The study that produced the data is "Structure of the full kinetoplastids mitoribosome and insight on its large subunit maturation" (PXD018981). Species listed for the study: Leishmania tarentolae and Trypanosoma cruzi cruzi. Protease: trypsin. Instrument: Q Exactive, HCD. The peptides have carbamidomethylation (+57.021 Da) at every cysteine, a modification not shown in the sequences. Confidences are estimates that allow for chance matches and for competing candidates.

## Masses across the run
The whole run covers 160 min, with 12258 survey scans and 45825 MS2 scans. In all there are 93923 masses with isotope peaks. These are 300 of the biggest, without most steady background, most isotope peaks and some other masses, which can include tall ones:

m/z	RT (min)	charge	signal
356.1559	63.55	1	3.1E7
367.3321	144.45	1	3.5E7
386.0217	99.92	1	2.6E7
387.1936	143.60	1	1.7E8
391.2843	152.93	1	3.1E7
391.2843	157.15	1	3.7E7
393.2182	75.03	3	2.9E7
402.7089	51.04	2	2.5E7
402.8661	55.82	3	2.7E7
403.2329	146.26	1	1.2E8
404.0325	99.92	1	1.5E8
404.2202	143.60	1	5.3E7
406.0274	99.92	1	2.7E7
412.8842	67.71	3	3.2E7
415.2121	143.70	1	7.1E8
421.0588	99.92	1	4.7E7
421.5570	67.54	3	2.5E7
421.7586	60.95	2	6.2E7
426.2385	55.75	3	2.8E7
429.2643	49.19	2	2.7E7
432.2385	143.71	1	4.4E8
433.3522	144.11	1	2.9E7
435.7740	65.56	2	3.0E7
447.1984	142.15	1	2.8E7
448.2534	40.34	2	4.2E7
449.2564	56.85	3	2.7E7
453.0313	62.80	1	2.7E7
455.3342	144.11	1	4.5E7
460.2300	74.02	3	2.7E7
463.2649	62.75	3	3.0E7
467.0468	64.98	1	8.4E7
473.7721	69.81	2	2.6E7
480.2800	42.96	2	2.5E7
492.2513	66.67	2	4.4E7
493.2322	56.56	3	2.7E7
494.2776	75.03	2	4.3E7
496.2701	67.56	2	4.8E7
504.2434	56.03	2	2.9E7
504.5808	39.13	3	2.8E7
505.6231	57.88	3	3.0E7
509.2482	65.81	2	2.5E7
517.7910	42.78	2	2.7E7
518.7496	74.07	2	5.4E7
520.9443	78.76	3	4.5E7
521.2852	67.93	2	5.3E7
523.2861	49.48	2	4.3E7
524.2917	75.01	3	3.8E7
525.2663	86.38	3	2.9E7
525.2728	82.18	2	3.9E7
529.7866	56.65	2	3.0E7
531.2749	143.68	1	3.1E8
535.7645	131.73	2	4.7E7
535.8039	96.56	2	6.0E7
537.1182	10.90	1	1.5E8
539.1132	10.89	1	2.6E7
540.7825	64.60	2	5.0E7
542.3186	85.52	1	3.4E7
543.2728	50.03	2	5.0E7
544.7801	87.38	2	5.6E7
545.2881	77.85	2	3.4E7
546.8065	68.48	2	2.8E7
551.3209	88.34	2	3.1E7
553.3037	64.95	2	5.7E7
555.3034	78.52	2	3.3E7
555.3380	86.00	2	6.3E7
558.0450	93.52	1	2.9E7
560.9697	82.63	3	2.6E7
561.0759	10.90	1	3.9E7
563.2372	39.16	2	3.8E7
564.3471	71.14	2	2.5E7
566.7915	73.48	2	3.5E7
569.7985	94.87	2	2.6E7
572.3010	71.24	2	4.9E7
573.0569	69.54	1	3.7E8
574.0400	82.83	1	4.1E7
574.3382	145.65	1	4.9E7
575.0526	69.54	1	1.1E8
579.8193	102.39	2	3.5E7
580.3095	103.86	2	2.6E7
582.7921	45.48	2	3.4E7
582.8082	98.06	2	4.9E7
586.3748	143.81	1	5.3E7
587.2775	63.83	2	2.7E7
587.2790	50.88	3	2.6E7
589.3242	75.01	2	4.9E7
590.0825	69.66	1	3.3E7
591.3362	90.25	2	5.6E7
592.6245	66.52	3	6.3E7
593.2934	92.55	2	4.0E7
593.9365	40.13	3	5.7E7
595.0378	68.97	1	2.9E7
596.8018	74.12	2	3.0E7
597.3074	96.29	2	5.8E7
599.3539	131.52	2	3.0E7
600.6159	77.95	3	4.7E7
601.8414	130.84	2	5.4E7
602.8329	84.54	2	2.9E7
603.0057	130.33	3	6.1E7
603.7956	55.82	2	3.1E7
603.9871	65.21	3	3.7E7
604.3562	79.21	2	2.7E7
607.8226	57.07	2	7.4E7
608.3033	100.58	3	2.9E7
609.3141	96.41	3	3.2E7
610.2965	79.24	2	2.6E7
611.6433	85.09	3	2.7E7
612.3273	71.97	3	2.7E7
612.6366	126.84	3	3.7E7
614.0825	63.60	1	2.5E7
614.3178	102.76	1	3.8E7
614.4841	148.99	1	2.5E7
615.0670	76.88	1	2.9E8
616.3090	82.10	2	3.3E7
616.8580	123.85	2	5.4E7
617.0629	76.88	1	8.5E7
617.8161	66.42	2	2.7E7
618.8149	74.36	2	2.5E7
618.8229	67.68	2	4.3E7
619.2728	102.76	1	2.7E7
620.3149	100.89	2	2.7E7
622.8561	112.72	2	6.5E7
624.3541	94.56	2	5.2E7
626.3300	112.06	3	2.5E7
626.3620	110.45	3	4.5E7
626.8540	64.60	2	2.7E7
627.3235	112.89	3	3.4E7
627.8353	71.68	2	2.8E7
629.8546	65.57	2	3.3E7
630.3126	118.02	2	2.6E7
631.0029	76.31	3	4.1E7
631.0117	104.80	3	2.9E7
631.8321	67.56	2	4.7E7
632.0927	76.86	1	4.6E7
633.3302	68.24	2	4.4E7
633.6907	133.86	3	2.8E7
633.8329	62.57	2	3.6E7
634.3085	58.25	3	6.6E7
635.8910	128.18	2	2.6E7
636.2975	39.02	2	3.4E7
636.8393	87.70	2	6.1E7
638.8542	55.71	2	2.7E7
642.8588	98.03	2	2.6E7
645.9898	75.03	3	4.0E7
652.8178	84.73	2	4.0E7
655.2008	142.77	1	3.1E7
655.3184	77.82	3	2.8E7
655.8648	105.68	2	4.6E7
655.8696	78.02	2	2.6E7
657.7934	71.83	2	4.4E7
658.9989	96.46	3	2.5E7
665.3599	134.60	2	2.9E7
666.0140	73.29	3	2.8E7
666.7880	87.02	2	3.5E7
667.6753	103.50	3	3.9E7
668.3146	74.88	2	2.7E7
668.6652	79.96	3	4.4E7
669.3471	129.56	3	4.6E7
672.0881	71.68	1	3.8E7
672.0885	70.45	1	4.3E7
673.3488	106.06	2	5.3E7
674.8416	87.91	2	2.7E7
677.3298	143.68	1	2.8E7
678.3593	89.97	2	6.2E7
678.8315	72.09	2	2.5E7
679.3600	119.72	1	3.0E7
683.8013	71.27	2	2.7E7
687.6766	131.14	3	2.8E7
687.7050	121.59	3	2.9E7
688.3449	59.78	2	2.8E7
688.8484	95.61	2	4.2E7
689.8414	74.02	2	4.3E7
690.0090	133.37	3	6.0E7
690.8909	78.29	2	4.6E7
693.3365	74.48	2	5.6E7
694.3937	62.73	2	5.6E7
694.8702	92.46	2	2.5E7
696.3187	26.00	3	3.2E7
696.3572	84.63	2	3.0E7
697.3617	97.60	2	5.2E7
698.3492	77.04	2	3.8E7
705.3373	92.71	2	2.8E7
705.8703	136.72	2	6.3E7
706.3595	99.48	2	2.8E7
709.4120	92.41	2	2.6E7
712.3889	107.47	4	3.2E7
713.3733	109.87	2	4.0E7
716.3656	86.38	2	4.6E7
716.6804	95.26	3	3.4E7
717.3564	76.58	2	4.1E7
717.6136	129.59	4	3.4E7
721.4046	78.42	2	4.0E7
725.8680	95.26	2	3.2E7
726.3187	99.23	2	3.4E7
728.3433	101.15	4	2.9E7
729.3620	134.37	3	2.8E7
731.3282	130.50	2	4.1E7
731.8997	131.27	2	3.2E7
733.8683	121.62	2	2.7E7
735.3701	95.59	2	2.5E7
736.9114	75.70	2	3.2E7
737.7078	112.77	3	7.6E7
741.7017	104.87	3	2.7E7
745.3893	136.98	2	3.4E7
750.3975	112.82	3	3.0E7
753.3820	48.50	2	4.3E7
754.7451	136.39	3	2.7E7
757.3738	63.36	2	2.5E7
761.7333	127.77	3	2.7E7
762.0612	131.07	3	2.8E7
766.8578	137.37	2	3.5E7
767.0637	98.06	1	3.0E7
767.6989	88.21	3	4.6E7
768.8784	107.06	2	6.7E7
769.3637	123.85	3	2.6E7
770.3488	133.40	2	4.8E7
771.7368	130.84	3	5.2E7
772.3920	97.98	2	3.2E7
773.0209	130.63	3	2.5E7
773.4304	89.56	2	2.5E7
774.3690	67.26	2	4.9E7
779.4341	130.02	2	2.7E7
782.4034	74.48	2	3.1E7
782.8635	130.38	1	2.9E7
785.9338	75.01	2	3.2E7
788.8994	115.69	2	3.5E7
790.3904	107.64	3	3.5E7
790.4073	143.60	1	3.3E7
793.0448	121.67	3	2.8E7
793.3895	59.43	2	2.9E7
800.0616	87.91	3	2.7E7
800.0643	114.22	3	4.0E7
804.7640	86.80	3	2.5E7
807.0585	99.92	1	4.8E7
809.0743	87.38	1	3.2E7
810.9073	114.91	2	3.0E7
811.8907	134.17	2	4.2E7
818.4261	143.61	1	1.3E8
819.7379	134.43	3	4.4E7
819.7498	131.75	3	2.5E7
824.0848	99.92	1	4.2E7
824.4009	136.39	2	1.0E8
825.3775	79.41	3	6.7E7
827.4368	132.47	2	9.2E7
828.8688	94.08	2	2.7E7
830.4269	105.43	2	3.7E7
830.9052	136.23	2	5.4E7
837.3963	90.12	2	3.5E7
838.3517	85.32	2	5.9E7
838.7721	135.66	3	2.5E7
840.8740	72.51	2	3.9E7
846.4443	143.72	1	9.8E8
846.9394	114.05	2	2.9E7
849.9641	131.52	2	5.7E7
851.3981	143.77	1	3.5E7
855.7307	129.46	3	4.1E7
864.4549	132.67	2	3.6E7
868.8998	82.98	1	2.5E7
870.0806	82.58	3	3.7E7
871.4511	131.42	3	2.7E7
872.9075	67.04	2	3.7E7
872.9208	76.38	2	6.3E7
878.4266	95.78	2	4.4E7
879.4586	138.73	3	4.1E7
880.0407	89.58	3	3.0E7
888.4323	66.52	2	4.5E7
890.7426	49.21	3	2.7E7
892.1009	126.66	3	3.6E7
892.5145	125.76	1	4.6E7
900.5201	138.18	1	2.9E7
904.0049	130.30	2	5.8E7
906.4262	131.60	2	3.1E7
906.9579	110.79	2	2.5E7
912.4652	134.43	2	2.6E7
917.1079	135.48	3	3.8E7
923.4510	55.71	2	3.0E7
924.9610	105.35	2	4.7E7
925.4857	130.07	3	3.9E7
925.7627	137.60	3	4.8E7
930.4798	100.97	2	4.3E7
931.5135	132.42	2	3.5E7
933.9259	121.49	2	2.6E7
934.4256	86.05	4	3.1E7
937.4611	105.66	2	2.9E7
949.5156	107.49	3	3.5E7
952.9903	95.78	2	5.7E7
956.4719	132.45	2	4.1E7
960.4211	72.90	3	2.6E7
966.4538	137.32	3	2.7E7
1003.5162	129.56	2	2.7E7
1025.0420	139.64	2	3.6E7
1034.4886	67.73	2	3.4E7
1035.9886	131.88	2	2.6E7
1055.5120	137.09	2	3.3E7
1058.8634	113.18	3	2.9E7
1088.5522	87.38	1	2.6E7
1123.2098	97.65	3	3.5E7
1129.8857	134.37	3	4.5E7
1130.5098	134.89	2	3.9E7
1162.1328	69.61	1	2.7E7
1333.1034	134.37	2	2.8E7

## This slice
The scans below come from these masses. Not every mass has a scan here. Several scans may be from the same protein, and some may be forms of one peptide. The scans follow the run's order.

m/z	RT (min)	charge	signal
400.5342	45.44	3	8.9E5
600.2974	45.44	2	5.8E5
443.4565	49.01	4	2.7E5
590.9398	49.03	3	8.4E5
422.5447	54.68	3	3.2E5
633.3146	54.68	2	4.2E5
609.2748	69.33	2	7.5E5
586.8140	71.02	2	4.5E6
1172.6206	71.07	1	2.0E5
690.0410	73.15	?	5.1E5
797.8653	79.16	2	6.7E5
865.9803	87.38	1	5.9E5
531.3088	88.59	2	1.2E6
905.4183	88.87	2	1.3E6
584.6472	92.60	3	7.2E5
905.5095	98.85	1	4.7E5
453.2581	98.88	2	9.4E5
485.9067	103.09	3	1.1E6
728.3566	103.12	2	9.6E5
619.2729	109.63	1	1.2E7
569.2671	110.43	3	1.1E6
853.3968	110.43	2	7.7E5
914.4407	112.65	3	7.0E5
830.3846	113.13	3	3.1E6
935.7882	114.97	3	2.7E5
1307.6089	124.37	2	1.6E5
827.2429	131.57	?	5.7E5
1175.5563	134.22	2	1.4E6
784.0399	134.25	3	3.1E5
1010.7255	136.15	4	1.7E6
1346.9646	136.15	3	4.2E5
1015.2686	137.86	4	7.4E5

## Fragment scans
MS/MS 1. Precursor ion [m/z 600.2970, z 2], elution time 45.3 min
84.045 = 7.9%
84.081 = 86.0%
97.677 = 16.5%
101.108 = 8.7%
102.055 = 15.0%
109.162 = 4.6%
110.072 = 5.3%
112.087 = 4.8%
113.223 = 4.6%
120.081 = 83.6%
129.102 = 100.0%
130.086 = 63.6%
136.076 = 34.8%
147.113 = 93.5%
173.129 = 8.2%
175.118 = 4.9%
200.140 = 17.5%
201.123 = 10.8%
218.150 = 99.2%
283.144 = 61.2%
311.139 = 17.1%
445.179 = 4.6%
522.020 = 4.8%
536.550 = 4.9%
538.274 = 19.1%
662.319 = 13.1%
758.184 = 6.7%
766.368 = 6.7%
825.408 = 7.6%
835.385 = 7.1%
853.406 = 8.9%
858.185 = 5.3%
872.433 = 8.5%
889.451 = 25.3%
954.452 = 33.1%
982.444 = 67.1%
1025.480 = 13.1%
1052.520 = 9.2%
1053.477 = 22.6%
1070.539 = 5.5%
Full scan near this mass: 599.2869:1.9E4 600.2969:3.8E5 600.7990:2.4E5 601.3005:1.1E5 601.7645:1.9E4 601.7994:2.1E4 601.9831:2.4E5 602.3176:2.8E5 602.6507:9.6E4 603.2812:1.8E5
Peak labels: 147.113 = y1, 218.150 = y2, 662.319 = y6, 889.451 = y8, 1052.520 = y9, 311.139 = b2, 538.274 = b4, 766.368 = b6, 853.406 = b7, 982.444 = b8, 1053.477 = b9, 129.102 = y1-H2O, 130.086 = y1-NH3, 200.140 = y2-H2O, 201.123 = y2-NH3, 872.433 = y8-NH3, 835.385 = b7-H2O, 283.144 = a2, 825.408 = a7, 954.452 = a8, 1025.480 = a9, 84.045 = E-H2O immonium, 84.081 = K-NH3 immonium, 101.108 = K immonium, 102.055 = E immonium, 112.087 = R-NH3 immonium, 120.081 = F immonium, 136.076 = Y immonium
Sequence: FYARPMSEAK, 0.99

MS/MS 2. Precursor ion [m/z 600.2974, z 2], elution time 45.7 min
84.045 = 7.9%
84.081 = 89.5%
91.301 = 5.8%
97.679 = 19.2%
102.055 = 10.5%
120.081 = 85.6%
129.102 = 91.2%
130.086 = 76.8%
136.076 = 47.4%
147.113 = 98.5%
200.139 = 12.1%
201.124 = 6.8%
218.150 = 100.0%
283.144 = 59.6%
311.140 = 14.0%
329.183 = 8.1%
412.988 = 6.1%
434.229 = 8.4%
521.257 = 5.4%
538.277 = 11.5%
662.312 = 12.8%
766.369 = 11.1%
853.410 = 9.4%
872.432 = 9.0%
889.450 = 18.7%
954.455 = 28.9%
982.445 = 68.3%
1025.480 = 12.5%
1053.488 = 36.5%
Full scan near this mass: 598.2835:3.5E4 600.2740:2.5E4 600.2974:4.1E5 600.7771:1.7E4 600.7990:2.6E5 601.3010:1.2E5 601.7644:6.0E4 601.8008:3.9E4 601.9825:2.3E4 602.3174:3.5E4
Same precursor as scan 1 and at about the same time. Recurring here: scan 1's b6, b7, b8, b9, y1, y2, y6 and y8.
Peak labels: 147.113 = y1, 218.150 = y2, 434.229 = y4, 662.312 = y6, 889.450 = y8, 311.140 = b2, 538.277 = b4, 766.369 = b6, 853.410 = b7, 982.445 = b8, 1053.488 = b9, 129.102 = y1-H2O, 130.086 = y1-NH3, 200.139 = y2-H2O, 201.124 = y2-NH3, 329.183 = y3-H2O, 872.432 = y8-NH3, 521.257 = b4-NH3, 283.144 = a2, 954.455 = a8, 84.045 = E-H2O immonium, 84.081 = K-NH3 immonium, 102.055 = E immonium, 120.081 = F immonium, 136.076 = Y immonium
Sequence: FYARPMSEAK, 0.99

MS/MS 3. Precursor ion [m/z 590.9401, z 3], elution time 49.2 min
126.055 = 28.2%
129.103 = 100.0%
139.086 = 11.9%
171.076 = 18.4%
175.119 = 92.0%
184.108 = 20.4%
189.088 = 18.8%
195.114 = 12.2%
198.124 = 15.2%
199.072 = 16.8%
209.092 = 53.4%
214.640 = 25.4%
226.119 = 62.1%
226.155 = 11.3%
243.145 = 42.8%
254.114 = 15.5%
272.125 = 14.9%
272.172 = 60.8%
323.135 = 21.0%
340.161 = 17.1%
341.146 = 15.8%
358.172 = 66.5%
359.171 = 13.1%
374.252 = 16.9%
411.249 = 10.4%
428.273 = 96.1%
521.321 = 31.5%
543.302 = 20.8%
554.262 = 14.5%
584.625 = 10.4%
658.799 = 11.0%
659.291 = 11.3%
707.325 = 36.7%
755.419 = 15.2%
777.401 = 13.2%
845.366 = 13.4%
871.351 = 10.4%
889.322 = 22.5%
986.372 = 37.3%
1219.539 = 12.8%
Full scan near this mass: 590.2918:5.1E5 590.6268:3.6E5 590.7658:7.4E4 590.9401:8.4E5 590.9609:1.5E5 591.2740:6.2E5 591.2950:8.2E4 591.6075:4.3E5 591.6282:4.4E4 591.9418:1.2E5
Peak labels: 175.119 = y1, 428.273 = y3, 214.640 = y3^2, 543.302 = y4, 1219.539 = y10, 658.799 = y11^2, 707.325 = y12^2, 243.145 = b2, 358.172 = b3, 411.249 = y3-NH3, 226.119 = b2-NH3, 340.161 = b3-H2O, 341.146 = b3-NH3, 171.076 = b3-NH3^2, 195.114 = internal PP, 554.262 = internal PPPFD
Sequence: NKDPPPFDSDDDPRR, 0.99

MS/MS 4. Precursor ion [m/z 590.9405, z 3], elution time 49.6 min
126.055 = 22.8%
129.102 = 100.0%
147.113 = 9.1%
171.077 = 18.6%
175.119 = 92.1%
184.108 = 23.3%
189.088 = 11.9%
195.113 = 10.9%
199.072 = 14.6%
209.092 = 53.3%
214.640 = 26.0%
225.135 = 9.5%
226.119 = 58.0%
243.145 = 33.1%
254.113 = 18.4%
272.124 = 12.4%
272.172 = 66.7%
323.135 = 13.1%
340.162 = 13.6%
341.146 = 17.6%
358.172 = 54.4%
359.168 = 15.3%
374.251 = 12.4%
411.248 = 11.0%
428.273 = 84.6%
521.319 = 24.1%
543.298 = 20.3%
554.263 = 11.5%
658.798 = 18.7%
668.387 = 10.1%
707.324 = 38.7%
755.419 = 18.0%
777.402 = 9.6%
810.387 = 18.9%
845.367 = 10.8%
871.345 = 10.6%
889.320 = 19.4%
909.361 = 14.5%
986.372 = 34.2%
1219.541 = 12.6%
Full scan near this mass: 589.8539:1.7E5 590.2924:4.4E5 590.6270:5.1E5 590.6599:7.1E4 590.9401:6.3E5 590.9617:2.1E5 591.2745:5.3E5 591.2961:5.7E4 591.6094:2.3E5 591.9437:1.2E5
Same precursor as scan 3 and at about the same time. Recurring here: scan 3's b3, y1, y3, y3^2, y4, y10, y11^2 and y12^2.
Peak labels: 175.119 = y1, 428.273 = y3, 214.640 = y3^2, 543.298 = y4, 1219.541 = y10, 658.798 = y11^2, 707.324 = y12^2, 243.145 = b2, 358.172 = b3, 411.248 = y3-NH3, 225.135 = b2-H2O, 226.119 = b2-NH3, 340.162 = b3-H2O, 341.146 = b3-NH3, 171.077 = b3-NH3^2, 195.113 = internal PP, 554.263 = internal PPPFD
Sequence: NKDPPPFDSDDDPRR, 0.99
Likely also present: ESGDDRPKESFFAKR [z=3] - 374.251 = y3, 521.319 = y4, 668.387 = y5, 755.419 = y6

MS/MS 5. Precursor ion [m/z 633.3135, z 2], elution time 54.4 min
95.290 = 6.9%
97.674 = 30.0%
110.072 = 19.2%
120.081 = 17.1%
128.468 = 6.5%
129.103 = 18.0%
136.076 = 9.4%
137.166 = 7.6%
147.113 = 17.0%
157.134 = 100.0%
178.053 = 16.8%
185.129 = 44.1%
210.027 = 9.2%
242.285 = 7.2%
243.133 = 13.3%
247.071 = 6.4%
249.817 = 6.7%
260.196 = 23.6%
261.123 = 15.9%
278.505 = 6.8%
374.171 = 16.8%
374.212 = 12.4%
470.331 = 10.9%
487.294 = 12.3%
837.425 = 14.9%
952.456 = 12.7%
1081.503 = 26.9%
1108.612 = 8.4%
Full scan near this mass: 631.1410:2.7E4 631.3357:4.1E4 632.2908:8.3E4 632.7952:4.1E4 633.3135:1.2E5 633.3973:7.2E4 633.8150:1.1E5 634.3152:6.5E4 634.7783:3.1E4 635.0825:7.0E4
Peak labels: 147.113 = y1, 837.425 = y7, 952.456 = y8, 1081.503 = y9, 185.129 = b2, 129.103 = y1-H2O, 157.134 = a2, 243.133 = internal IE, 120.081 = F immonium
Sequence: AIEDGFPCTKK, 0.90

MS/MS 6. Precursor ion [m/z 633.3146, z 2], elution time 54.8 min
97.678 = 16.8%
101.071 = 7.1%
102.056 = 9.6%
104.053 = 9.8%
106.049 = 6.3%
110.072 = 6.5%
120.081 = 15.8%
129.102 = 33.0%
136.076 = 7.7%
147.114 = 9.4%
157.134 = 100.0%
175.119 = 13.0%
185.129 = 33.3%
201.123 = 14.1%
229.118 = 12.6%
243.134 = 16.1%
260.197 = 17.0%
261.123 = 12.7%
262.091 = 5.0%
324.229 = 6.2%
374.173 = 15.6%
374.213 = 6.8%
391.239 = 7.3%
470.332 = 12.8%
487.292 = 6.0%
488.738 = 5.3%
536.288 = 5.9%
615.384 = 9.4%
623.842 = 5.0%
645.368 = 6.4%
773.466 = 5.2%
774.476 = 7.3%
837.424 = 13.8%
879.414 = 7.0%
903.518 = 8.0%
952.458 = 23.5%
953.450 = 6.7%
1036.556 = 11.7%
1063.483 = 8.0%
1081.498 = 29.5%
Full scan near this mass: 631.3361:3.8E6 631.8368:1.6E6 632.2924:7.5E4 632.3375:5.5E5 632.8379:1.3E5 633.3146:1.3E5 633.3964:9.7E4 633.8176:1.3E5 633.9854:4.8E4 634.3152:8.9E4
The same precursor as scan 5 and at about the same time. Recurring here: scan 5's b2, y1, y7, y8 and y9.
Peak labels: 147.114 = y1, 536.288 = y4, 837.424 = y7, 952.458 = y8, 1081.498 = y9, 185.129 = b2, 129.102 = y1-H2O, 1063.483 = y9-H2O, 157.134 = a2, 243.134 = internal IE, 102.056 = E immonium, 120.081 = F immonium
Sequence: AIEDGFPCTKK, 0.99

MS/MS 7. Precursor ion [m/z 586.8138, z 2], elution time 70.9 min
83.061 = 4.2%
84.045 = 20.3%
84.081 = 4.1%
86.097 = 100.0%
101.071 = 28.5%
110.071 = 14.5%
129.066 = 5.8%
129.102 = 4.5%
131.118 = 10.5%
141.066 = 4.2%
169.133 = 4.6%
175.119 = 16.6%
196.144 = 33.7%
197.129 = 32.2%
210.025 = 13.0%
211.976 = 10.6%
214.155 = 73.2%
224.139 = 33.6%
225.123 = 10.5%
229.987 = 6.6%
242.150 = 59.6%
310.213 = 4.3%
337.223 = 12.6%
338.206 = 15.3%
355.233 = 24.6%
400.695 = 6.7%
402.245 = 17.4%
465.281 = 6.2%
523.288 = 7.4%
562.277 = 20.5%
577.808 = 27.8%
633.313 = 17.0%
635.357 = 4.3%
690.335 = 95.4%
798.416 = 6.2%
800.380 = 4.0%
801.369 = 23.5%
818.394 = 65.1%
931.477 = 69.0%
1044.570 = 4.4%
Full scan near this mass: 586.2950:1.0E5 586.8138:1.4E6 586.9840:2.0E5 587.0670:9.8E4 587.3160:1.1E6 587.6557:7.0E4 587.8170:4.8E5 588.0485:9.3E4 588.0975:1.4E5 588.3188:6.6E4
Peak labels: 175.119 = y1, 402.245 = y4, 562.277 = y5, 633.313 = y6, 690.335 = y7, 818.394 = y8, 931.477 = y9, 1044.570 = y10, 242.150 = b2, 355.233 = b3, 801.369 = y8-NH3, 224.139 = b2-H2O, 225.123 = b2-NH3, 337.223 = b3-H2O, 338.206 = b3-NH3, 465.281 = b4-H2O, 523.288 = b5-NH3, 101.071 = a1, 214.155 = a2, 577.808 = p-H2O^2, 129.066 = internal GA, 84.045 = Q-NH3 immonium, 86.097 = L/I immonium
Sequence: QLLQGACGGLR, 0.99

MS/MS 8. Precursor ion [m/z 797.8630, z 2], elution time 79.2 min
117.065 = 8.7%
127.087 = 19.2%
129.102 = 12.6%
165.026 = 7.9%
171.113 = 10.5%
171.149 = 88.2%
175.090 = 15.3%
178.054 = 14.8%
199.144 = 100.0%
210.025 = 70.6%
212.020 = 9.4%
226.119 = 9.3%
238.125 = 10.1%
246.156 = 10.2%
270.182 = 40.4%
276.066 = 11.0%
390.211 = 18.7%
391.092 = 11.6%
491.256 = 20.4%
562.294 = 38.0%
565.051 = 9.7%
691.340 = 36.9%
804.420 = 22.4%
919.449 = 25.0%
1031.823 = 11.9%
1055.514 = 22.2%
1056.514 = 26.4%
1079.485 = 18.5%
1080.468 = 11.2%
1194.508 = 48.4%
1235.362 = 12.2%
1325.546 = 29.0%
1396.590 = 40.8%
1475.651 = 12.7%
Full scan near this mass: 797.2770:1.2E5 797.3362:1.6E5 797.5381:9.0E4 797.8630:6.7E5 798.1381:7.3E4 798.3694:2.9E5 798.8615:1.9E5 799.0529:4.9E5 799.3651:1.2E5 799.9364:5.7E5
Peak labels: 246.156 = y2, 390.211 = y4, 491.256 = y5, 562.294 = y6, 691.340 = y7, 804.420 = y8, 919.449 = y9, 1079.485 = y10, 1194.508 = y11, 1325.546 = y12, 1396.590 = y13, 199.144 = b2, 270.182 = b3, 171.149 = a2, 171.113 = internal VA, 276.066 = internal DC, 391.092 = internal DCD
Sequence: VVAMDCDLEATGSAR, 0.99

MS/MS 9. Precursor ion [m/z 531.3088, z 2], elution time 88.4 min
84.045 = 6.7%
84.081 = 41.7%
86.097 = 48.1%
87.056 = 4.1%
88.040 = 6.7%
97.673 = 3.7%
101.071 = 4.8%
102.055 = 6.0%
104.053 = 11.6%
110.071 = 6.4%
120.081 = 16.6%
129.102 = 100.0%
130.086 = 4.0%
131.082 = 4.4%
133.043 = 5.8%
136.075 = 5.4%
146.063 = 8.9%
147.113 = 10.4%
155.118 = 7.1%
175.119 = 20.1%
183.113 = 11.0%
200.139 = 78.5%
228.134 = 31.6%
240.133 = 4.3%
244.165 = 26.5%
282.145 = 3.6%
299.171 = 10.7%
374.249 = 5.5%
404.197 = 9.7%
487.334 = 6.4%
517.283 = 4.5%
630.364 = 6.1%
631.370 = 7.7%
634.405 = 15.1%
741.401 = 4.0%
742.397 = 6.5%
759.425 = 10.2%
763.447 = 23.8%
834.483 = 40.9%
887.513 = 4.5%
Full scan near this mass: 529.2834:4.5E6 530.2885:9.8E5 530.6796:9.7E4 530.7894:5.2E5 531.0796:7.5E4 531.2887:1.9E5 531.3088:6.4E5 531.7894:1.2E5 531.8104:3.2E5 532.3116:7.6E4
Peak labels: 175.119 = y1, 374.249 = y3, 487.334 = y4, 634.405 = y5, 763.447 = y6, 834.483 = y7, 228.134 = b2, 299.171 = b3, 282.145 = b3-NH3, 741.401 = b7-H2O, 87.056 = a1, 200.139 = a2, 84.045 = E-H2O immonium, 84.081 = K-NH3 immonium, 86.097 = L/I immonium, 102.055 = E immonium, 120.081 = F immonium
Sequence: NLAEFLAKR, 0.99

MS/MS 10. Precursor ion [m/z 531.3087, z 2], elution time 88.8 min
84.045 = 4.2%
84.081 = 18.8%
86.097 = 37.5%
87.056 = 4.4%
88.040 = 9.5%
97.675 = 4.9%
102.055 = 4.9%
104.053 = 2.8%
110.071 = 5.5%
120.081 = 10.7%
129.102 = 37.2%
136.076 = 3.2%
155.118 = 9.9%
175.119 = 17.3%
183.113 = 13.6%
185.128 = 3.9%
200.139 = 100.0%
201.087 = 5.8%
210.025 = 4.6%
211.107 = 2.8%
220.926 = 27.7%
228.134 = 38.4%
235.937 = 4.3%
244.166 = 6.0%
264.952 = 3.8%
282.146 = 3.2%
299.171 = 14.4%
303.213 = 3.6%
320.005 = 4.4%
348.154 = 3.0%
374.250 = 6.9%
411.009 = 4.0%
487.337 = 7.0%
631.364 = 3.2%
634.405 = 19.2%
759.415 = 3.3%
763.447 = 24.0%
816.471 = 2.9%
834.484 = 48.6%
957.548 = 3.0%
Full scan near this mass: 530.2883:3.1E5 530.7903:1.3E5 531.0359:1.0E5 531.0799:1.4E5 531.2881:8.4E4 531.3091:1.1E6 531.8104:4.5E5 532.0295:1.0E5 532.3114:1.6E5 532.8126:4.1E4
The same precursor as scan 9 and at about the same time. Shared peaks include that scan's b2, b3, y1, y3, y4, y5, y6 and y7.
Peak labels: 175.119 = y1, 303.213 = y2, 374.250 = y3, 487.337 = y4, 634.405 = y5, 763.447 = y6, 834.484 = y7, 228.134 = b2, 299.171 = b3, 816.471 = y7-H2O, 211.107 = b2-NH3, 282.146 = b3-NH3, 87.056 = a1, 200.139 = a2, 185.128 = internal LA, 201.087 = internal AE, 348.154 = internal AEF, 84.045 = E-H2O immonium, 84.081 = K-NH3 immonium, 86.097 = L/I immonium, 102.055 = E immonium, 120.081 = F immonium
Sequence: NLAEFLAKR, 0.99

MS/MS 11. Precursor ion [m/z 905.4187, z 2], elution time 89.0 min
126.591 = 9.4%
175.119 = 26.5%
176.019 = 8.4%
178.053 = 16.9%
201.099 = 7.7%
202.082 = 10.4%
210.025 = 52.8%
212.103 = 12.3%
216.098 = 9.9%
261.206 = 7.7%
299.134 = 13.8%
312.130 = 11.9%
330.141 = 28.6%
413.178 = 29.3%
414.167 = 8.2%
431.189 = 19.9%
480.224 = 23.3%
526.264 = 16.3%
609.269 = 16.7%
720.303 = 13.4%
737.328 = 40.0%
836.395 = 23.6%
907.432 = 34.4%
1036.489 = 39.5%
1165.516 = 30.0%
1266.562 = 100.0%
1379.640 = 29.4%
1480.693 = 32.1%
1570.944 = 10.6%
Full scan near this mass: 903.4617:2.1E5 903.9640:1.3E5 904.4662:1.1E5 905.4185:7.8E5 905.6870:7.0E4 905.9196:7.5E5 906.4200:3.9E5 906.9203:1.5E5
Peak labels: 175.119 = y1, 480.224 = y4, 609.269 = y5, 737.328 = y6, 836.395 = y7, 907.432 = y8, 1165.516 = y10, 1266.562 = y11, 1379.640 = y12, 1480.693 = y13, 202.082 = b2, 330.141 = b3, 431.189 = b4, 720.303 = y6-NH3, 312.130 = b3-H2O, 413.178 = b4-H2O, 414.167 = b4-NH3, 526.264 = b5-H2O, 216.098 = internal SQ
Sequence: NSQTLTEEAVQESSMR, 0.99

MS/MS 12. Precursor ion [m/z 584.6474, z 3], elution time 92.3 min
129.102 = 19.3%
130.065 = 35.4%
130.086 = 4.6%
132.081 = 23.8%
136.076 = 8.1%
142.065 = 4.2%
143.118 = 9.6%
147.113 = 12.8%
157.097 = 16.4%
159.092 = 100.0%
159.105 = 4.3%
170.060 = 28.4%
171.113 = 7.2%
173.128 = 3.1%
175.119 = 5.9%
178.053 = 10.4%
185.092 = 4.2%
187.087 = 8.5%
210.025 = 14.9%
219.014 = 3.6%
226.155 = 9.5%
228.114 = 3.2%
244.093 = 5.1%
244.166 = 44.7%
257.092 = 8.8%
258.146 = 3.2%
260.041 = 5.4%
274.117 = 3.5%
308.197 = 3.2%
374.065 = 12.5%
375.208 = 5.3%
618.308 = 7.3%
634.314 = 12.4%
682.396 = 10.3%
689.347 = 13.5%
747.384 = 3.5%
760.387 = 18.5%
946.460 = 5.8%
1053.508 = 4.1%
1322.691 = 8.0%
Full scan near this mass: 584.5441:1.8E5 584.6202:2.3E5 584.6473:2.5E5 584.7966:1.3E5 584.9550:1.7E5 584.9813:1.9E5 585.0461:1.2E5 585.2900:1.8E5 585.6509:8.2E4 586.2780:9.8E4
Peak labels: 147.113 = y1, 244.166 = y2, 375.208 = y3, 682.396 = y6, 274.117 = b2, 129.102 = y1-H2O, 130.086 = y1-NH3, 226.155 = y2-H2O, 1053.508 = b9-NH3, 258.146 = internal SAV, 308.197 = internal PPL, 159.092 = W immonium
Sequence: WSAVNRVEQPPLMPK, 0.90

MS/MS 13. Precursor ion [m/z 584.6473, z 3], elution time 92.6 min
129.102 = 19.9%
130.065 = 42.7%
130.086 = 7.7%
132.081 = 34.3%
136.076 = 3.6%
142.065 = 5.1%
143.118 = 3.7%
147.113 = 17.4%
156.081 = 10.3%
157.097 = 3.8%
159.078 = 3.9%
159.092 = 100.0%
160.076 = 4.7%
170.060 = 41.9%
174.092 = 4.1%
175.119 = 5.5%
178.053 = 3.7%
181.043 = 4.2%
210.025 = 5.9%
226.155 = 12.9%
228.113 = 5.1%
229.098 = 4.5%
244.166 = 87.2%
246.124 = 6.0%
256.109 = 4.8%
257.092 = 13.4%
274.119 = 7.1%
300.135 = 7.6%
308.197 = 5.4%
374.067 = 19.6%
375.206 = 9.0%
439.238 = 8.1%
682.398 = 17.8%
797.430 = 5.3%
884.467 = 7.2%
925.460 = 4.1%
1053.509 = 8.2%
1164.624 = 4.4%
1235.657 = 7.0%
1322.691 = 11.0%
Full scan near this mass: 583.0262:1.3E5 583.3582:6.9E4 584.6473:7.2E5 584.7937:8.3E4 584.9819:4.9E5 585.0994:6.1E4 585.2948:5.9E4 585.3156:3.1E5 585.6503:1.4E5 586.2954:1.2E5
The same precursor as scan 12 and at about the same time. Recurring here: that scan's b2, y1, y2, y3 and y6.
Peak labels: 147.113 = y1, 244.166 = y2, 375.206 = y3, 682.398 = y6, 274.119 = b2, 129.102 = y1-H2O, 130.086 = y1-NH3, 226.155 = y2-H2O, 256.109 = b2-H2O, 925.460 = b8-NH3, 1053.509 = b9-NH3, 246.124 = a2, 159.078 = internal SA, 308.197 = internal PPL, 439.238 = internal PPLM, 159.092 = W immonium
Sequence: WSAVNRVEQPPLMPK, 0.90

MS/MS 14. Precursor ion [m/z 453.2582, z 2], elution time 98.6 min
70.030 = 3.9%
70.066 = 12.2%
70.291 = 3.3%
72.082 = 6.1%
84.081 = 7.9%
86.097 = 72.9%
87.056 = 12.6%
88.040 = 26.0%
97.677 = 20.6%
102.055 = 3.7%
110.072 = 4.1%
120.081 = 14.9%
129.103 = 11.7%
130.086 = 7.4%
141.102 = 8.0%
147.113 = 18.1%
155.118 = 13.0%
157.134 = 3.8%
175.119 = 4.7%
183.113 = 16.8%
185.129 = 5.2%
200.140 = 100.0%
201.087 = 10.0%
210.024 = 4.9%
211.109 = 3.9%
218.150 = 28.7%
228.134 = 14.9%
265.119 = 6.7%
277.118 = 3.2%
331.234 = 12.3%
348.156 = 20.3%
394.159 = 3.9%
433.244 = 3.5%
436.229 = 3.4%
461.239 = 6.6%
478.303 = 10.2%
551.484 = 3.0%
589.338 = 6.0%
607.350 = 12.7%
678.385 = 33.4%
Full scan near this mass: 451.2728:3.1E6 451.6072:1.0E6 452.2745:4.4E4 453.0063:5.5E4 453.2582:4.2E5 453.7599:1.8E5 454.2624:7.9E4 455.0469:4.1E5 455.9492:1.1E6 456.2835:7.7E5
Relative to scan 10, this peptide measures about 156.10 Da lighter. Recurring here: that scan's b2. Shifted by that mass: scan 10's y2 to 147.113 (y1 here), y3 to 218.150 (y2 here), y4 to 331.234 (y3 here), y5 to 478.303 (y4 here), y6 to 607.350 (y5 here).
Peak labels: 147.113 = y1, 218.150 = y2, 331.234 = y3, 478.303 = y4, 607.350 = y5, 678.385 = y6, 228.134 = b2, 129.103 = y1-H2O, 130.086 = y1-NH3, 589.338 = y5-H2O, 211.109 = b2-NH3, 87.056 = a1, 200.140 = a2, 157.134 = internal LA-CO, 185.129 = internal LA, 201.087 = internal AE, 277.118 = internal EF, 348.156 = internal AEF, 461.239 = internal LAEF, 84.081 = K-NH3 immonium, 86.097 = L/I immonium, 102.055 = E immonium, 120.081 = F immonium
Sequence: NLAEFLAK, 0.99

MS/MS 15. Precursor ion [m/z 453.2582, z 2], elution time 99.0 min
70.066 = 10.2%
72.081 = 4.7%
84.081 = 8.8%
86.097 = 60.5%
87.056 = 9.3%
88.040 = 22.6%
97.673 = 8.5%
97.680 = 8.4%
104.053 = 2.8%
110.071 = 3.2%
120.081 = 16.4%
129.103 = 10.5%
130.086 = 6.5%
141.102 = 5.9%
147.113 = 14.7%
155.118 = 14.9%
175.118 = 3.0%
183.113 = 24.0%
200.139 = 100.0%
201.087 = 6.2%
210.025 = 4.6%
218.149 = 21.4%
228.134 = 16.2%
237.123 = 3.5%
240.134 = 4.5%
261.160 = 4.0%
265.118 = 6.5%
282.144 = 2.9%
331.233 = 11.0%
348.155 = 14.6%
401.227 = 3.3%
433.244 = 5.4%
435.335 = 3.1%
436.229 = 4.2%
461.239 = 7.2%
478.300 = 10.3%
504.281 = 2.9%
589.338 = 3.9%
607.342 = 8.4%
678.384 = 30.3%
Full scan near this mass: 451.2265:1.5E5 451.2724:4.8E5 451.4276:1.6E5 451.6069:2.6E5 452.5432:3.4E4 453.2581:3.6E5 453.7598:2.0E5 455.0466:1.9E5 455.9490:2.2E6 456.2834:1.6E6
Same precursor as scan 14 and at about the same time. The peaks in common include scan 14's b2, y1, y2, y3, y4, y5 and y6.
Peak labels: 147.113 = y1, 218.149 = y2, 331.233 = y3, 478.300 = y4, 607.342 = y5, 678.384 = y6, 228.134 = b2, 129.103 = y1-H2O, 130.086 = y1-NH3, 589.338 = y5-H2O, 282.144 = b3-NH3, 87.056 = a1, 200.139 = a2, 201.087 = internal AE, 261.160 = internal FL, 348.155 = internal AEF, 461.239 = internal LAEF, 84.081 = K-NH3 immonium, 86.097 = L/I immonium, 120.081 = F immonium
Sequence: NLAEFLAK, 0.99

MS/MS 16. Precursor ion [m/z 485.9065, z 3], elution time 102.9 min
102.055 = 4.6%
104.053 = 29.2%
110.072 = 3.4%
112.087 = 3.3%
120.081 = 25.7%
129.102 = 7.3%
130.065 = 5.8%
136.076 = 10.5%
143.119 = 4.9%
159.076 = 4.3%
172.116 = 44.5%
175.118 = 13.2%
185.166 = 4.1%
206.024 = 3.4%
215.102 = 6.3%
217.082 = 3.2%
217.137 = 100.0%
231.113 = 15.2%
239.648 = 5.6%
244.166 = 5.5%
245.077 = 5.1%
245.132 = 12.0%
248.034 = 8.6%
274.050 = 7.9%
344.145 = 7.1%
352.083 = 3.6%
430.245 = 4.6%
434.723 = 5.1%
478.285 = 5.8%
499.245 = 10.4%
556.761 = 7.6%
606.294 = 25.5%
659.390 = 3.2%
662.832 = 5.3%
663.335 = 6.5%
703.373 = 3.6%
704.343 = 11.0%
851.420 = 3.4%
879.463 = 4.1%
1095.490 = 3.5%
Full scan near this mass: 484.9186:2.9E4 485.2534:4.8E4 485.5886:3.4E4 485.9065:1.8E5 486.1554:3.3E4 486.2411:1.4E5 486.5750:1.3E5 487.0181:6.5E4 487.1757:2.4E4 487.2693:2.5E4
Peak labels: 175.118 = y1, 478.285 = y3, 239.648 = y3^2, 434.723 = y7^2, 499.245 = y8^2, 556.761 = y9^2, 606.294 = y10^2, 662.832 = y11^2, 245.132 = b2, 703.373 = y6-H2O, 704.343 = y6-NH3, 851.420 = y7-NH3, 1095.490 = y9-NH3, 217.137 = a2, 215.102 = internal VD, 217.082 = internal DE-CO, 245.077 = internal DE, 344.145 = internal VDE, 102.055 = E immonium, 104.053 = M immonium, 112.087 = R-NH3 immonium, 120.081 = F immonium, 663.335 = y11^2 13C
Sequence: MIVDEFGADRFR, 0.99

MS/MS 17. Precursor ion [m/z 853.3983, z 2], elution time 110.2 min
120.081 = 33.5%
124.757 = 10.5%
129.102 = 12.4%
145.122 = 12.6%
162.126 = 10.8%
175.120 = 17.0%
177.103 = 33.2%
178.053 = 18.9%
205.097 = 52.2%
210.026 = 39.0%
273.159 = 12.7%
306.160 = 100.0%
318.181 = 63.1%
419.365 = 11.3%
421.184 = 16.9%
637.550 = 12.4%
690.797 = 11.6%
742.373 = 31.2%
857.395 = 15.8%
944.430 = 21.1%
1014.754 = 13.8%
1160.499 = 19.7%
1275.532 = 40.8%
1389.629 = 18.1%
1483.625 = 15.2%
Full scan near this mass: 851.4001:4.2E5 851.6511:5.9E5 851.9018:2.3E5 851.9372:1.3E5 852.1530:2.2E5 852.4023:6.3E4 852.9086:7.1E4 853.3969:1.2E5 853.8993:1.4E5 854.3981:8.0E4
Peak labels: 175.120 = y1, 306.160 = y2, 421.184 = y3, 742.373 = y6, 857.395 = y7, 944.430 = y8, 1160.499 = y10, 1275.532 = y11, 205.097 = b2, 318.181 = b3, 177.103 = a2, 120.081 = F immonium
Sequence: GFLLDSESDHALDMR, 0.99

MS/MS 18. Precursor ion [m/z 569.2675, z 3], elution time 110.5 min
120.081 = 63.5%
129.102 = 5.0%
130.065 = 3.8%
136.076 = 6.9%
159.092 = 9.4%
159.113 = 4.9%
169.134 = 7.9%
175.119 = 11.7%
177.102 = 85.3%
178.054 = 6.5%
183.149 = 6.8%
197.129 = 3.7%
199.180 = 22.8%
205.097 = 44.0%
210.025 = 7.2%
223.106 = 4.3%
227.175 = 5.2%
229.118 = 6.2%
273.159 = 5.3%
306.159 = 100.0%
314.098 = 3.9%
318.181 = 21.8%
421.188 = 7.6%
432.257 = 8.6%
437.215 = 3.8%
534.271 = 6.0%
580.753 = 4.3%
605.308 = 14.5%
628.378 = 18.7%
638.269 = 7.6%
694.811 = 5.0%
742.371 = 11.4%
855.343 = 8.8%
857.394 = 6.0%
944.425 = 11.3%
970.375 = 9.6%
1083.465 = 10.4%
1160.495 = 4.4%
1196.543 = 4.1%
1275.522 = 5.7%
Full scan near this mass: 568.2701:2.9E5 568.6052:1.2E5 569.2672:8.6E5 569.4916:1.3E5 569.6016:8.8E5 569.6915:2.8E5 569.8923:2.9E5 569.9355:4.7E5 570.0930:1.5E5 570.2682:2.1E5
The same neutral mass as scan 17, at another charge and at about the same time. Recurring here: scan 17's y1, y2, y3, y6, y7, y8, y10 and y11.
Peak labels: 175.119 = y1, 306.159 = y2, 421.188 = y3, 534.271 = y4, 605.308 = y5, 742.371 = y6, 857.394 = y7, 944.425 = y8, 1160.495 = y10, 580.753 = y10^2, 1275.522 = y11, 638.269 = y11^2, 694.811 = y12^2, 205.097 = b2, 318.181 = b3, 1083.465 = b10-H2O, 177.102 = a2, 199.180 = internal LL-CO, 227.175 = internal LL, 229.118 = internal LD, 437.215 = internal DHAL, 120.081 = F immonium
Sequence: GFLLDSESDHALDMR, 0.99

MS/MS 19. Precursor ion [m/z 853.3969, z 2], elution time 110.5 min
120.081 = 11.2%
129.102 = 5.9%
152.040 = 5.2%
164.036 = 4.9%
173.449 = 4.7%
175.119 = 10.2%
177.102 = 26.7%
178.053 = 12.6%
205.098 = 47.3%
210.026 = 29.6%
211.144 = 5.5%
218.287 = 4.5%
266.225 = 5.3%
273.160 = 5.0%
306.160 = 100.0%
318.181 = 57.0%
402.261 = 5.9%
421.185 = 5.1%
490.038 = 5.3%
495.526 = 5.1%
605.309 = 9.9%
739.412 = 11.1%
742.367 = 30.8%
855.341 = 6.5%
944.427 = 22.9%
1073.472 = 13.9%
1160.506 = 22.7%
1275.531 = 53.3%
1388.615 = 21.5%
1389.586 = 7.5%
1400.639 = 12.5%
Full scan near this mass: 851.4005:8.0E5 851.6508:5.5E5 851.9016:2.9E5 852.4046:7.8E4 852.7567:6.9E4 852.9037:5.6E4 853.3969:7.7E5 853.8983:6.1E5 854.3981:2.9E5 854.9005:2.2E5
The same neutral mass as scan 18, in a different charge state and at about the same time. Shared peaks include that scan's y1, y2, y3, y5, y6, y8, y10 and y11.
Peak labels: 175.119 = y1, 306.160 = y2, 421.185 = y3, 605.309 = y5, 742.367 = y6, 944.427 = y8, 1073.472 = y9, 1160.506 = y10, 1275.531 = y11, 1388.615 = y12, 205.098 = b2, 318.181 = b3, 1400.639 = b13, 177.102 = a2, 120.081 = F immonium
Sequence: GFLLDSESDHALDMR, 0.99

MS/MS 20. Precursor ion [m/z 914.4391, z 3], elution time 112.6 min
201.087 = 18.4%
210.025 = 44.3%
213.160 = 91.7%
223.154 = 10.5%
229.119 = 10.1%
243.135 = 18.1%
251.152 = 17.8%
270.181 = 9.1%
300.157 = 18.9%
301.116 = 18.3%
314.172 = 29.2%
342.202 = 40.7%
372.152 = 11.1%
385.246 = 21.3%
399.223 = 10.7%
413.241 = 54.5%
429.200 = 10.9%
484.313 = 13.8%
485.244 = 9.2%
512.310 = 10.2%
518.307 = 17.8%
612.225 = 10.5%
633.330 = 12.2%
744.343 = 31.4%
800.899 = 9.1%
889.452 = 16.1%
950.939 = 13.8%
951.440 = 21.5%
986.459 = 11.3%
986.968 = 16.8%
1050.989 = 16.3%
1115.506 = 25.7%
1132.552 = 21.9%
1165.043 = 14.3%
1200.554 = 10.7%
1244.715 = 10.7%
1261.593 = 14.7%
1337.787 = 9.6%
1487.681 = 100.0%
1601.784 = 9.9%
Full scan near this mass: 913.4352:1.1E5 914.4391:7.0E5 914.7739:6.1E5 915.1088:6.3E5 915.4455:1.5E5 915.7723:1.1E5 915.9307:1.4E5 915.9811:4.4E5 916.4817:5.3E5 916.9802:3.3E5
Peak labels: 518.307 = y4, 633.330 = y5, 889.452 = y8, 1132.552 = y10, 1261.593 = y11, 1487.681 = y13, 744.343 = y13^2, 800.899 = y14^2, 950.939 = y17^2, 986.459 = y18^2, 1050.989 = y19^2, 1115.506 = y20^2, 1165.043 = y21^2, 1200.554 = y22^2, 213.160 = b2, 342.202 = b3, 413.241 = b4, 512.310 = b5, 385.246 = a4, 484.313 = a5, 201.087 = internal EA, 229.119 = internal VE, 243.135 = internal LE, 300.157 = internal EAV, 301.116 = internal GNE, 314.172 = internal LEA, 372.152 = internal EAGN, 429.200 = internal EAVE, 951.440 = y17^2 13C, 986.968 = y18^2 13C
Sequence: VLEAVEEAGNELPEEGWGAQDSQRK, 0.99

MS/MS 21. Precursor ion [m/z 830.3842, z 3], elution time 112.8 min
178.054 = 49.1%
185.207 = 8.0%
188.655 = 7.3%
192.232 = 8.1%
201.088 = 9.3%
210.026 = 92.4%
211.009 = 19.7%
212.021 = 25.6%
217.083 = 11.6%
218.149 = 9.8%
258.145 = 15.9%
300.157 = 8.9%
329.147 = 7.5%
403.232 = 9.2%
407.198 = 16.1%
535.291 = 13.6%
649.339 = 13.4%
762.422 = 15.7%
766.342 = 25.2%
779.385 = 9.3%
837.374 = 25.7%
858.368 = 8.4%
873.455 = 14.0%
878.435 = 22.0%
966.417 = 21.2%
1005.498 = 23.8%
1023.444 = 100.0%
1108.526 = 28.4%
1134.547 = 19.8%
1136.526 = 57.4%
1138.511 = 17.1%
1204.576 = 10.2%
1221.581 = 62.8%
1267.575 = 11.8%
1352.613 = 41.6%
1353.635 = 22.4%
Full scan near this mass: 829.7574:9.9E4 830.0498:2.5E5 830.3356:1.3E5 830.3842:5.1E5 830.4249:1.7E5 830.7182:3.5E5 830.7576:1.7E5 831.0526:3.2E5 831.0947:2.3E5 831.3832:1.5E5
Peak labels: no assignments
Sequence: no reliable match

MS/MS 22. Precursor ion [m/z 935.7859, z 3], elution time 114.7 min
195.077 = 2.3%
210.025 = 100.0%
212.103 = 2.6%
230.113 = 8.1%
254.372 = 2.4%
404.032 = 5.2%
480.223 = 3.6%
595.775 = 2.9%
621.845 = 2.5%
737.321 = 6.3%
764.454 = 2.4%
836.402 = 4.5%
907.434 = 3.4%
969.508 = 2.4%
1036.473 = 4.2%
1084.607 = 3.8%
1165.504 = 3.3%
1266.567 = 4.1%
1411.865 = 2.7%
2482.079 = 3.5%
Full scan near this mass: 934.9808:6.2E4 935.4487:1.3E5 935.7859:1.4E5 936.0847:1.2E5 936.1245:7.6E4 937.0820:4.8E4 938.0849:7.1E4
Peak labels: 480.223 = y4, 737.321 = y6, 836.402 = y7, 907.434 = y8, 1036.473 = y9, 1165.504 = y10, 1266.567 = y11, 230.113 = b2, 212.103 = b2-H2O
Sequence: TQSSSYVLKNSQTLTEEAVQESSMR with an M+2 precursor, 0.80 or TQSSSYVLKN[Deamidated]SQTLTEEAVQESSMR with an M+1 precursor, 0.05
Either deamidation, or the instrument picked a heavier isotope.

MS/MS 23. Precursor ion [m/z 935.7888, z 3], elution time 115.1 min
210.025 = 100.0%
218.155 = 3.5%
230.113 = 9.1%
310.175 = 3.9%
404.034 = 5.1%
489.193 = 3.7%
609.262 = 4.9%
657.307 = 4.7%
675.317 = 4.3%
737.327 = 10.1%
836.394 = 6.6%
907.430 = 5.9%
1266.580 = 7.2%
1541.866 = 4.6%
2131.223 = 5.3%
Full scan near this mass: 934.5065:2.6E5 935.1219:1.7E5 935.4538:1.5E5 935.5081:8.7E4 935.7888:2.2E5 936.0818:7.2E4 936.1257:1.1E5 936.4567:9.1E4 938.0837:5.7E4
Peak labels: 609.262 = y5, 737.327 = y6, 836.394 = y7, 907.430 = y8, 1266.580 = y11, 230.113 = b2
Sequence: TQSSSYVLKNSQTLTEEAVQESSMR with an M+2 precursor, 0.90

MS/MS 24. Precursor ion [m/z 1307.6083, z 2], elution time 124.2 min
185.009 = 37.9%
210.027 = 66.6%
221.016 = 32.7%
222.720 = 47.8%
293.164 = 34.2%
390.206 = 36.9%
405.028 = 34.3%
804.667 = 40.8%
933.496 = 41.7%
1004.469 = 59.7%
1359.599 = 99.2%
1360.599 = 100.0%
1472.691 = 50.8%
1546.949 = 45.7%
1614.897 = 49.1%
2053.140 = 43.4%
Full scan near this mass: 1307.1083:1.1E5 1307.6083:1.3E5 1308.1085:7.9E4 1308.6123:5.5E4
Peak labels: 390.206 = y3, 1004.469 = y9, 1359.599 = y12, 1472.691 = y13, 1360.599 = y12 13C
Sequence: VLEAVEEAGNELPEEGWGAQDSQR with an M+1 precursor, 0.60

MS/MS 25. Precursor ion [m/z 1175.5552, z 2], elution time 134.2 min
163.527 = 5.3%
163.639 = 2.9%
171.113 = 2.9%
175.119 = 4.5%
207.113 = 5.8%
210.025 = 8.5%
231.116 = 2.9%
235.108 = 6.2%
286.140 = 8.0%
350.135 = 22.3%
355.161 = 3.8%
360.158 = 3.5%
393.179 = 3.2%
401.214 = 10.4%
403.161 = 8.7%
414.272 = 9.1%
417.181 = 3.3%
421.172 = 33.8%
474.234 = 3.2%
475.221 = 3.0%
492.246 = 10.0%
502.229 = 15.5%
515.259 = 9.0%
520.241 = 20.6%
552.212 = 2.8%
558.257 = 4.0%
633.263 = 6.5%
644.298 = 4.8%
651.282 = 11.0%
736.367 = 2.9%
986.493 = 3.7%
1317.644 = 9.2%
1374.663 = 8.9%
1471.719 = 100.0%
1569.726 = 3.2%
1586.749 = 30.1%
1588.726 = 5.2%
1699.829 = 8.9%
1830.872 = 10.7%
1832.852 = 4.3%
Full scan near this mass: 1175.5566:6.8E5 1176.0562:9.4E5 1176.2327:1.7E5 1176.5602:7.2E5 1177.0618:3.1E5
Peak labels: 175.119 = y1, 401.214 = y3, 515.259 = y4, 644.298 = y5, 986.493 = y8, 1317.644 = y11, 1374.663 = y12, 1471.719 = y13, 736.367 = y13^2, 1586.749 = y14, 1699.829 = y15, 1830.872 = y16, 235.108 = b2, 350.135 = b3, 421.172 = b4, 520.241 = b5, 651.282 = b6, 1569.726 = y14-NH3, 403.161 = b4-H2O, 502.229 = b5-H2O, 207.113 = a2, 393.179 = a4, 492.246 = a5, 171.113 = internal AV, 231.116 = internal VM, 286.140 = internal DAV, 360.158 = internal MID, 417.181 = internal DAVM
Sequence: SFDAVMIDPGPSFTQLENPER, 0.99

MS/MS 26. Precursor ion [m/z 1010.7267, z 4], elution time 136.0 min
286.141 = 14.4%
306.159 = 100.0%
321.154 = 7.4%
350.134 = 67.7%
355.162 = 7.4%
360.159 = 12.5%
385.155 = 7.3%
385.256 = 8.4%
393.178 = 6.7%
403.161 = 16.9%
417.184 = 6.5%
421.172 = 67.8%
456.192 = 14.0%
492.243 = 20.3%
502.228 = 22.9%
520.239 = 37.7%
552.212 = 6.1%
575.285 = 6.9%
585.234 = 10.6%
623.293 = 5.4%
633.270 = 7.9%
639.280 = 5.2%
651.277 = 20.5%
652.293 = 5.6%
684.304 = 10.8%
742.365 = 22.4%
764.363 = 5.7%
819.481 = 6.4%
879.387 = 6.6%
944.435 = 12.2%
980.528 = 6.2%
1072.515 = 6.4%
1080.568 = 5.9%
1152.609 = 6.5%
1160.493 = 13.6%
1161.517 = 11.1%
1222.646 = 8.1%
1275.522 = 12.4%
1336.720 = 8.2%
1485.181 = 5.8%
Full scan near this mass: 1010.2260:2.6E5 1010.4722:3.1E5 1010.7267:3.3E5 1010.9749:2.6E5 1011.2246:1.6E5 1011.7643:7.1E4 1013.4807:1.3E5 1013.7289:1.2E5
Peak labels: 306.159 = y2, 742.365 = y6, 944.435 = y8, 1160.493 = y10, 1275.522 = y11, 350.134 = b3, 421.172 = b4, 520.239 = b5, 651.277 = b6, 764.363 = b7, 879.387 = b8, 403.161 = b4-H2O, 502.228 = b5-H2O, 633.270 = b6-H2O, 393.178 = a4, 492.243 = a5, 286.141 = internal DAV, 360.159 = internal MID
Sequence: SFDAVMIDPGPSFTQLENPERGFLLDSESDHALDMR with an M+3 precursor, 0.90

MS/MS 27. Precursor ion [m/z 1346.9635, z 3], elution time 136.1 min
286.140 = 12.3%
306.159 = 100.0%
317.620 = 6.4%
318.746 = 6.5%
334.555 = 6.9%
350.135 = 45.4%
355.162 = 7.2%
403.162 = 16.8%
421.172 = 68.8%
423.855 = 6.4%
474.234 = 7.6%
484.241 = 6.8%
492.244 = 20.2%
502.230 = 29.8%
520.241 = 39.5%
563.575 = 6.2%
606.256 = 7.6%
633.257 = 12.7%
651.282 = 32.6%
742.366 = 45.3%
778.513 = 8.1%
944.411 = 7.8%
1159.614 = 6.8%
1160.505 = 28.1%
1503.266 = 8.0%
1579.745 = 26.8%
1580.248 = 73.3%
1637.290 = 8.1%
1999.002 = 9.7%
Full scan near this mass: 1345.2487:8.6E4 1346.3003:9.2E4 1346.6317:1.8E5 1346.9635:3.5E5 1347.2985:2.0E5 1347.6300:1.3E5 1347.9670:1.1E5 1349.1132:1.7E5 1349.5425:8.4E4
Peak labels: 306.159 = y2, 742.366 = y6, 1160.505 = y10, 1579.745 = y28^2, 350.135 = b3, 421.172 = b4, 520.241 = b5, 651.282 = b6, 403.162 = b4-H2O, 502.230 = b5-H2O, 492.244 = a5, 286.140 = internal DAV, 1580.248 = y28^2 13C
Sequence: SFDAVMIDPGPSFTQLENPERGFLLDSESDHALDMR with an M+2 precursor, 0.90

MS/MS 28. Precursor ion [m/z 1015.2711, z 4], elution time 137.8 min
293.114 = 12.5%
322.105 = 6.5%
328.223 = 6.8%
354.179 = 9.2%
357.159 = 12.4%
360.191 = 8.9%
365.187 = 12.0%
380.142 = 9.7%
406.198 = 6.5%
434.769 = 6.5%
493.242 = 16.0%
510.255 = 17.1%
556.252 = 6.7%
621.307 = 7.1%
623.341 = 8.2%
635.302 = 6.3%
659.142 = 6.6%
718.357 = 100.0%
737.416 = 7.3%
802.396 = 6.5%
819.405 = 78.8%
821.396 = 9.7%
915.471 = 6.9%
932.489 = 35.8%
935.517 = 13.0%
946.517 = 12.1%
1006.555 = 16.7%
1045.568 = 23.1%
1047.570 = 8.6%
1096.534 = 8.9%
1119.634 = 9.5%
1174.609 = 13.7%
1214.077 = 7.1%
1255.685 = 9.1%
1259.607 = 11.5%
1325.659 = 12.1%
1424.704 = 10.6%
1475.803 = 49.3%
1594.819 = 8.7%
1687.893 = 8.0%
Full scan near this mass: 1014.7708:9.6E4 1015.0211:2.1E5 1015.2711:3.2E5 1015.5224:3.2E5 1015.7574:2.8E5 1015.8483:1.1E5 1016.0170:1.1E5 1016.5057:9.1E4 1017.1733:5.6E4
Peak labels: 365.187 = y3, 493.242 = y4, 621.307 = y5, 718.357 = y6, 819.405 = y7, 932.489 = y8, 1045.568 = y9, 1174.609 = y10, 1424.704 = y12, 556.252 = b5, 1096.534 = b11, 1259.607 = b12, 915.471 = y8-NH3, 293.114 = internal EY, 328.223 = internal LLT, 354.179 = internal PQQ, 380.142 = internal SYE, 406.198 = internal LEY
Sequence: YGPTHGLGALEYLNTVPQHALSGALASYELLTPQQSMK with an M+2 precursor, 0.85

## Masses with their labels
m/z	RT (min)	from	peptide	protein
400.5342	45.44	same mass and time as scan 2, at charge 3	FYARPMSEAK	S-adenosyl-methyltransferase mraW-like protein (A0A640KHI7)
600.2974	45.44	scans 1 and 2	FYARPMSEAK	S-adenosyl-methyltransferase mraW-like protein (A0A640KHI7)
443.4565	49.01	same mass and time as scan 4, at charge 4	NKDPPPFDSDDDPRR	S-adenosyl-methyltransferase mraW-like protein (A0A640KHI7)
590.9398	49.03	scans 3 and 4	NKDPPPFDSDDDPRR	S-adenosyl-methyltransferase mraW-like protein (A0A640KHI7)
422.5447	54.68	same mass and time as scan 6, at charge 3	AIEDGFPCTKK	S-adenosyl-methyltransferase mraW-like protein (A0A640KHI7)
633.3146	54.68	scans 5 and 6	AIEDGFPCTKK	S-adenosyl-methyltransferase mraW-like protein (A0A640KHI7)
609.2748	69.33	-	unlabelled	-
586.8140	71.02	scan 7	QLLQGACGGLR	S-adenosyl-methyltransferase mraW-like protein (A0A640KHI7)
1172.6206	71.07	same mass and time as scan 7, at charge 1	QLLQGACGGLR	S-adenosyl-methyltransferase mraW-like protein (A0A640KHI7)
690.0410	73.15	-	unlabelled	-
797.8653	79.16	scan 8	VVAMDCDLEATGSAR	S-adenosyl-methyltransferase mraW-like protein (A0A640KHI7)
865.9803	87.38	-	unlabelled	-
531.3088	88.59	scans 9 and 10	NLAEFLAKR	S-adenosyl-methyltransferase mraW-like protein (A0A640KHI7)
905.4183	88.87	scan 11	NSQTLTEEAVQESSMR	S-adenosyl-methyltransferase mraW-like protein (A0A640KHI7)
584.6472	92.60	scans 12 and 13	WSAVNRVEQPPLMPK	S-adenosyl-methyltransferase mraW-like protein (A0A640KHI7)
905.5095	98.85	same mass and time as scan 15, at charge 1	NLAEFLAK	S-adenosyl-methyltransferase mraW-like protein (A0A640KHI7)
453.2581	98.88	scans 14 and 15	NLAEFLAK	S-adenosyl-methyltransferase mraW-like protein (A0A640KHI7)
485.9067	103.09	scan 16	MIVDEFGADRFR	S-adenosyl-methyltransferase mraW-like protein (A0A640KHI7)
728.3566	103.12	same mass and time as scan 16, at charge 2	MIVDEFGADRFR	S-adenosyl-methyltransferase mraW-like protein (A0A640KHI7)
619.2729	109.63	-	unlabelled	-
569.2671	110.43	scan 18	GFLLDSESDHALDMR	S-adenosyl-methyltransferase mraW-like protein (A0A640KHI7)
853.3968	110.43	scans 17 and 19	GFLLDSESDHALDMR	S-adenosyl-methyltransferase mraW-like protein (A0A640KHI7)
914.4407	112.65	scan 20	VLEAVEEAGNELPEEGWGAQDSQRK	S-adenosyl-methyltransferase mraW-like protein (A0A640KHI7)
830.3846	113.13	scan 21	unlabelled	-
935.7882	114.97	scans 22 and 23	TQSSSYVLKNSQTLTEEAVQESSMR with an M+2 precursor	S-adenosyl-methyltransferase mraW-like protein (A0A640KHI7)
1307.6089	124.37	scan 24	VLEAVEEAGNELPEEGWGAQDSQR with an M+1 precursor (uncertain)	S-adenosyl-methyltransferase mraW-like protein (A0A640KHI7), if the peptide is right
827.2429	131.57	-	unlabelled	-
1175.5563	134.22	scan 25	SFDAVMIDPGPSFTQLENPER	S-adenosyl-methyltransferase mraW-like protein (A0A640KHI7)
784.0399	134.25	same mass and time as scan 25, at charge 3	SFDAVMIDPGPSFTQLENPER	S-adenosyl-methyltransferase mraW-like protein (A0A640KHI7)
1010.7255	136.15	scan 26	SFDAVMIDPGPSFTQLENPERGFLLDSESDHALDMR with an M+3 precursor	S-adenosyl-methyltransferase mraW-like protein (A0A640KHI7)
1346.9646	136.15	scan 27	SFDAVMIDPGPSFTQLENPERGFLLDSESDHALDMR with an M+2 precursor	S-adenosyl-methyltransferase mraW-like protein (A0A640KHI7)
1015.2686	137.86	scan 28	YGPTHGLGALEYLNTVPQHALSGALASYELLTPQQSMK with an M+2 precursor	S-adenosyl-methyltransferase mraW-like protein (A0A640KHI7)

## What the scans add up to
- Scans 1, 2, 3, 4, 5, 6, 7, 8, 9, 10, 11, 12, 13, 14, 15, 16, 17, 18, 19, 20, 22, 23, 25, 26, 27 and 28: 16 peptides of S-adenosyl-methyltransferase mraW-like protein (LtaPh_2314700, A0A640KHI7). These scans cover residues 10-35, 41-60, 169-205, 212-285, 302-326, 418-442 and 476-490 of its 490 residues. Scan 24 may belong here too.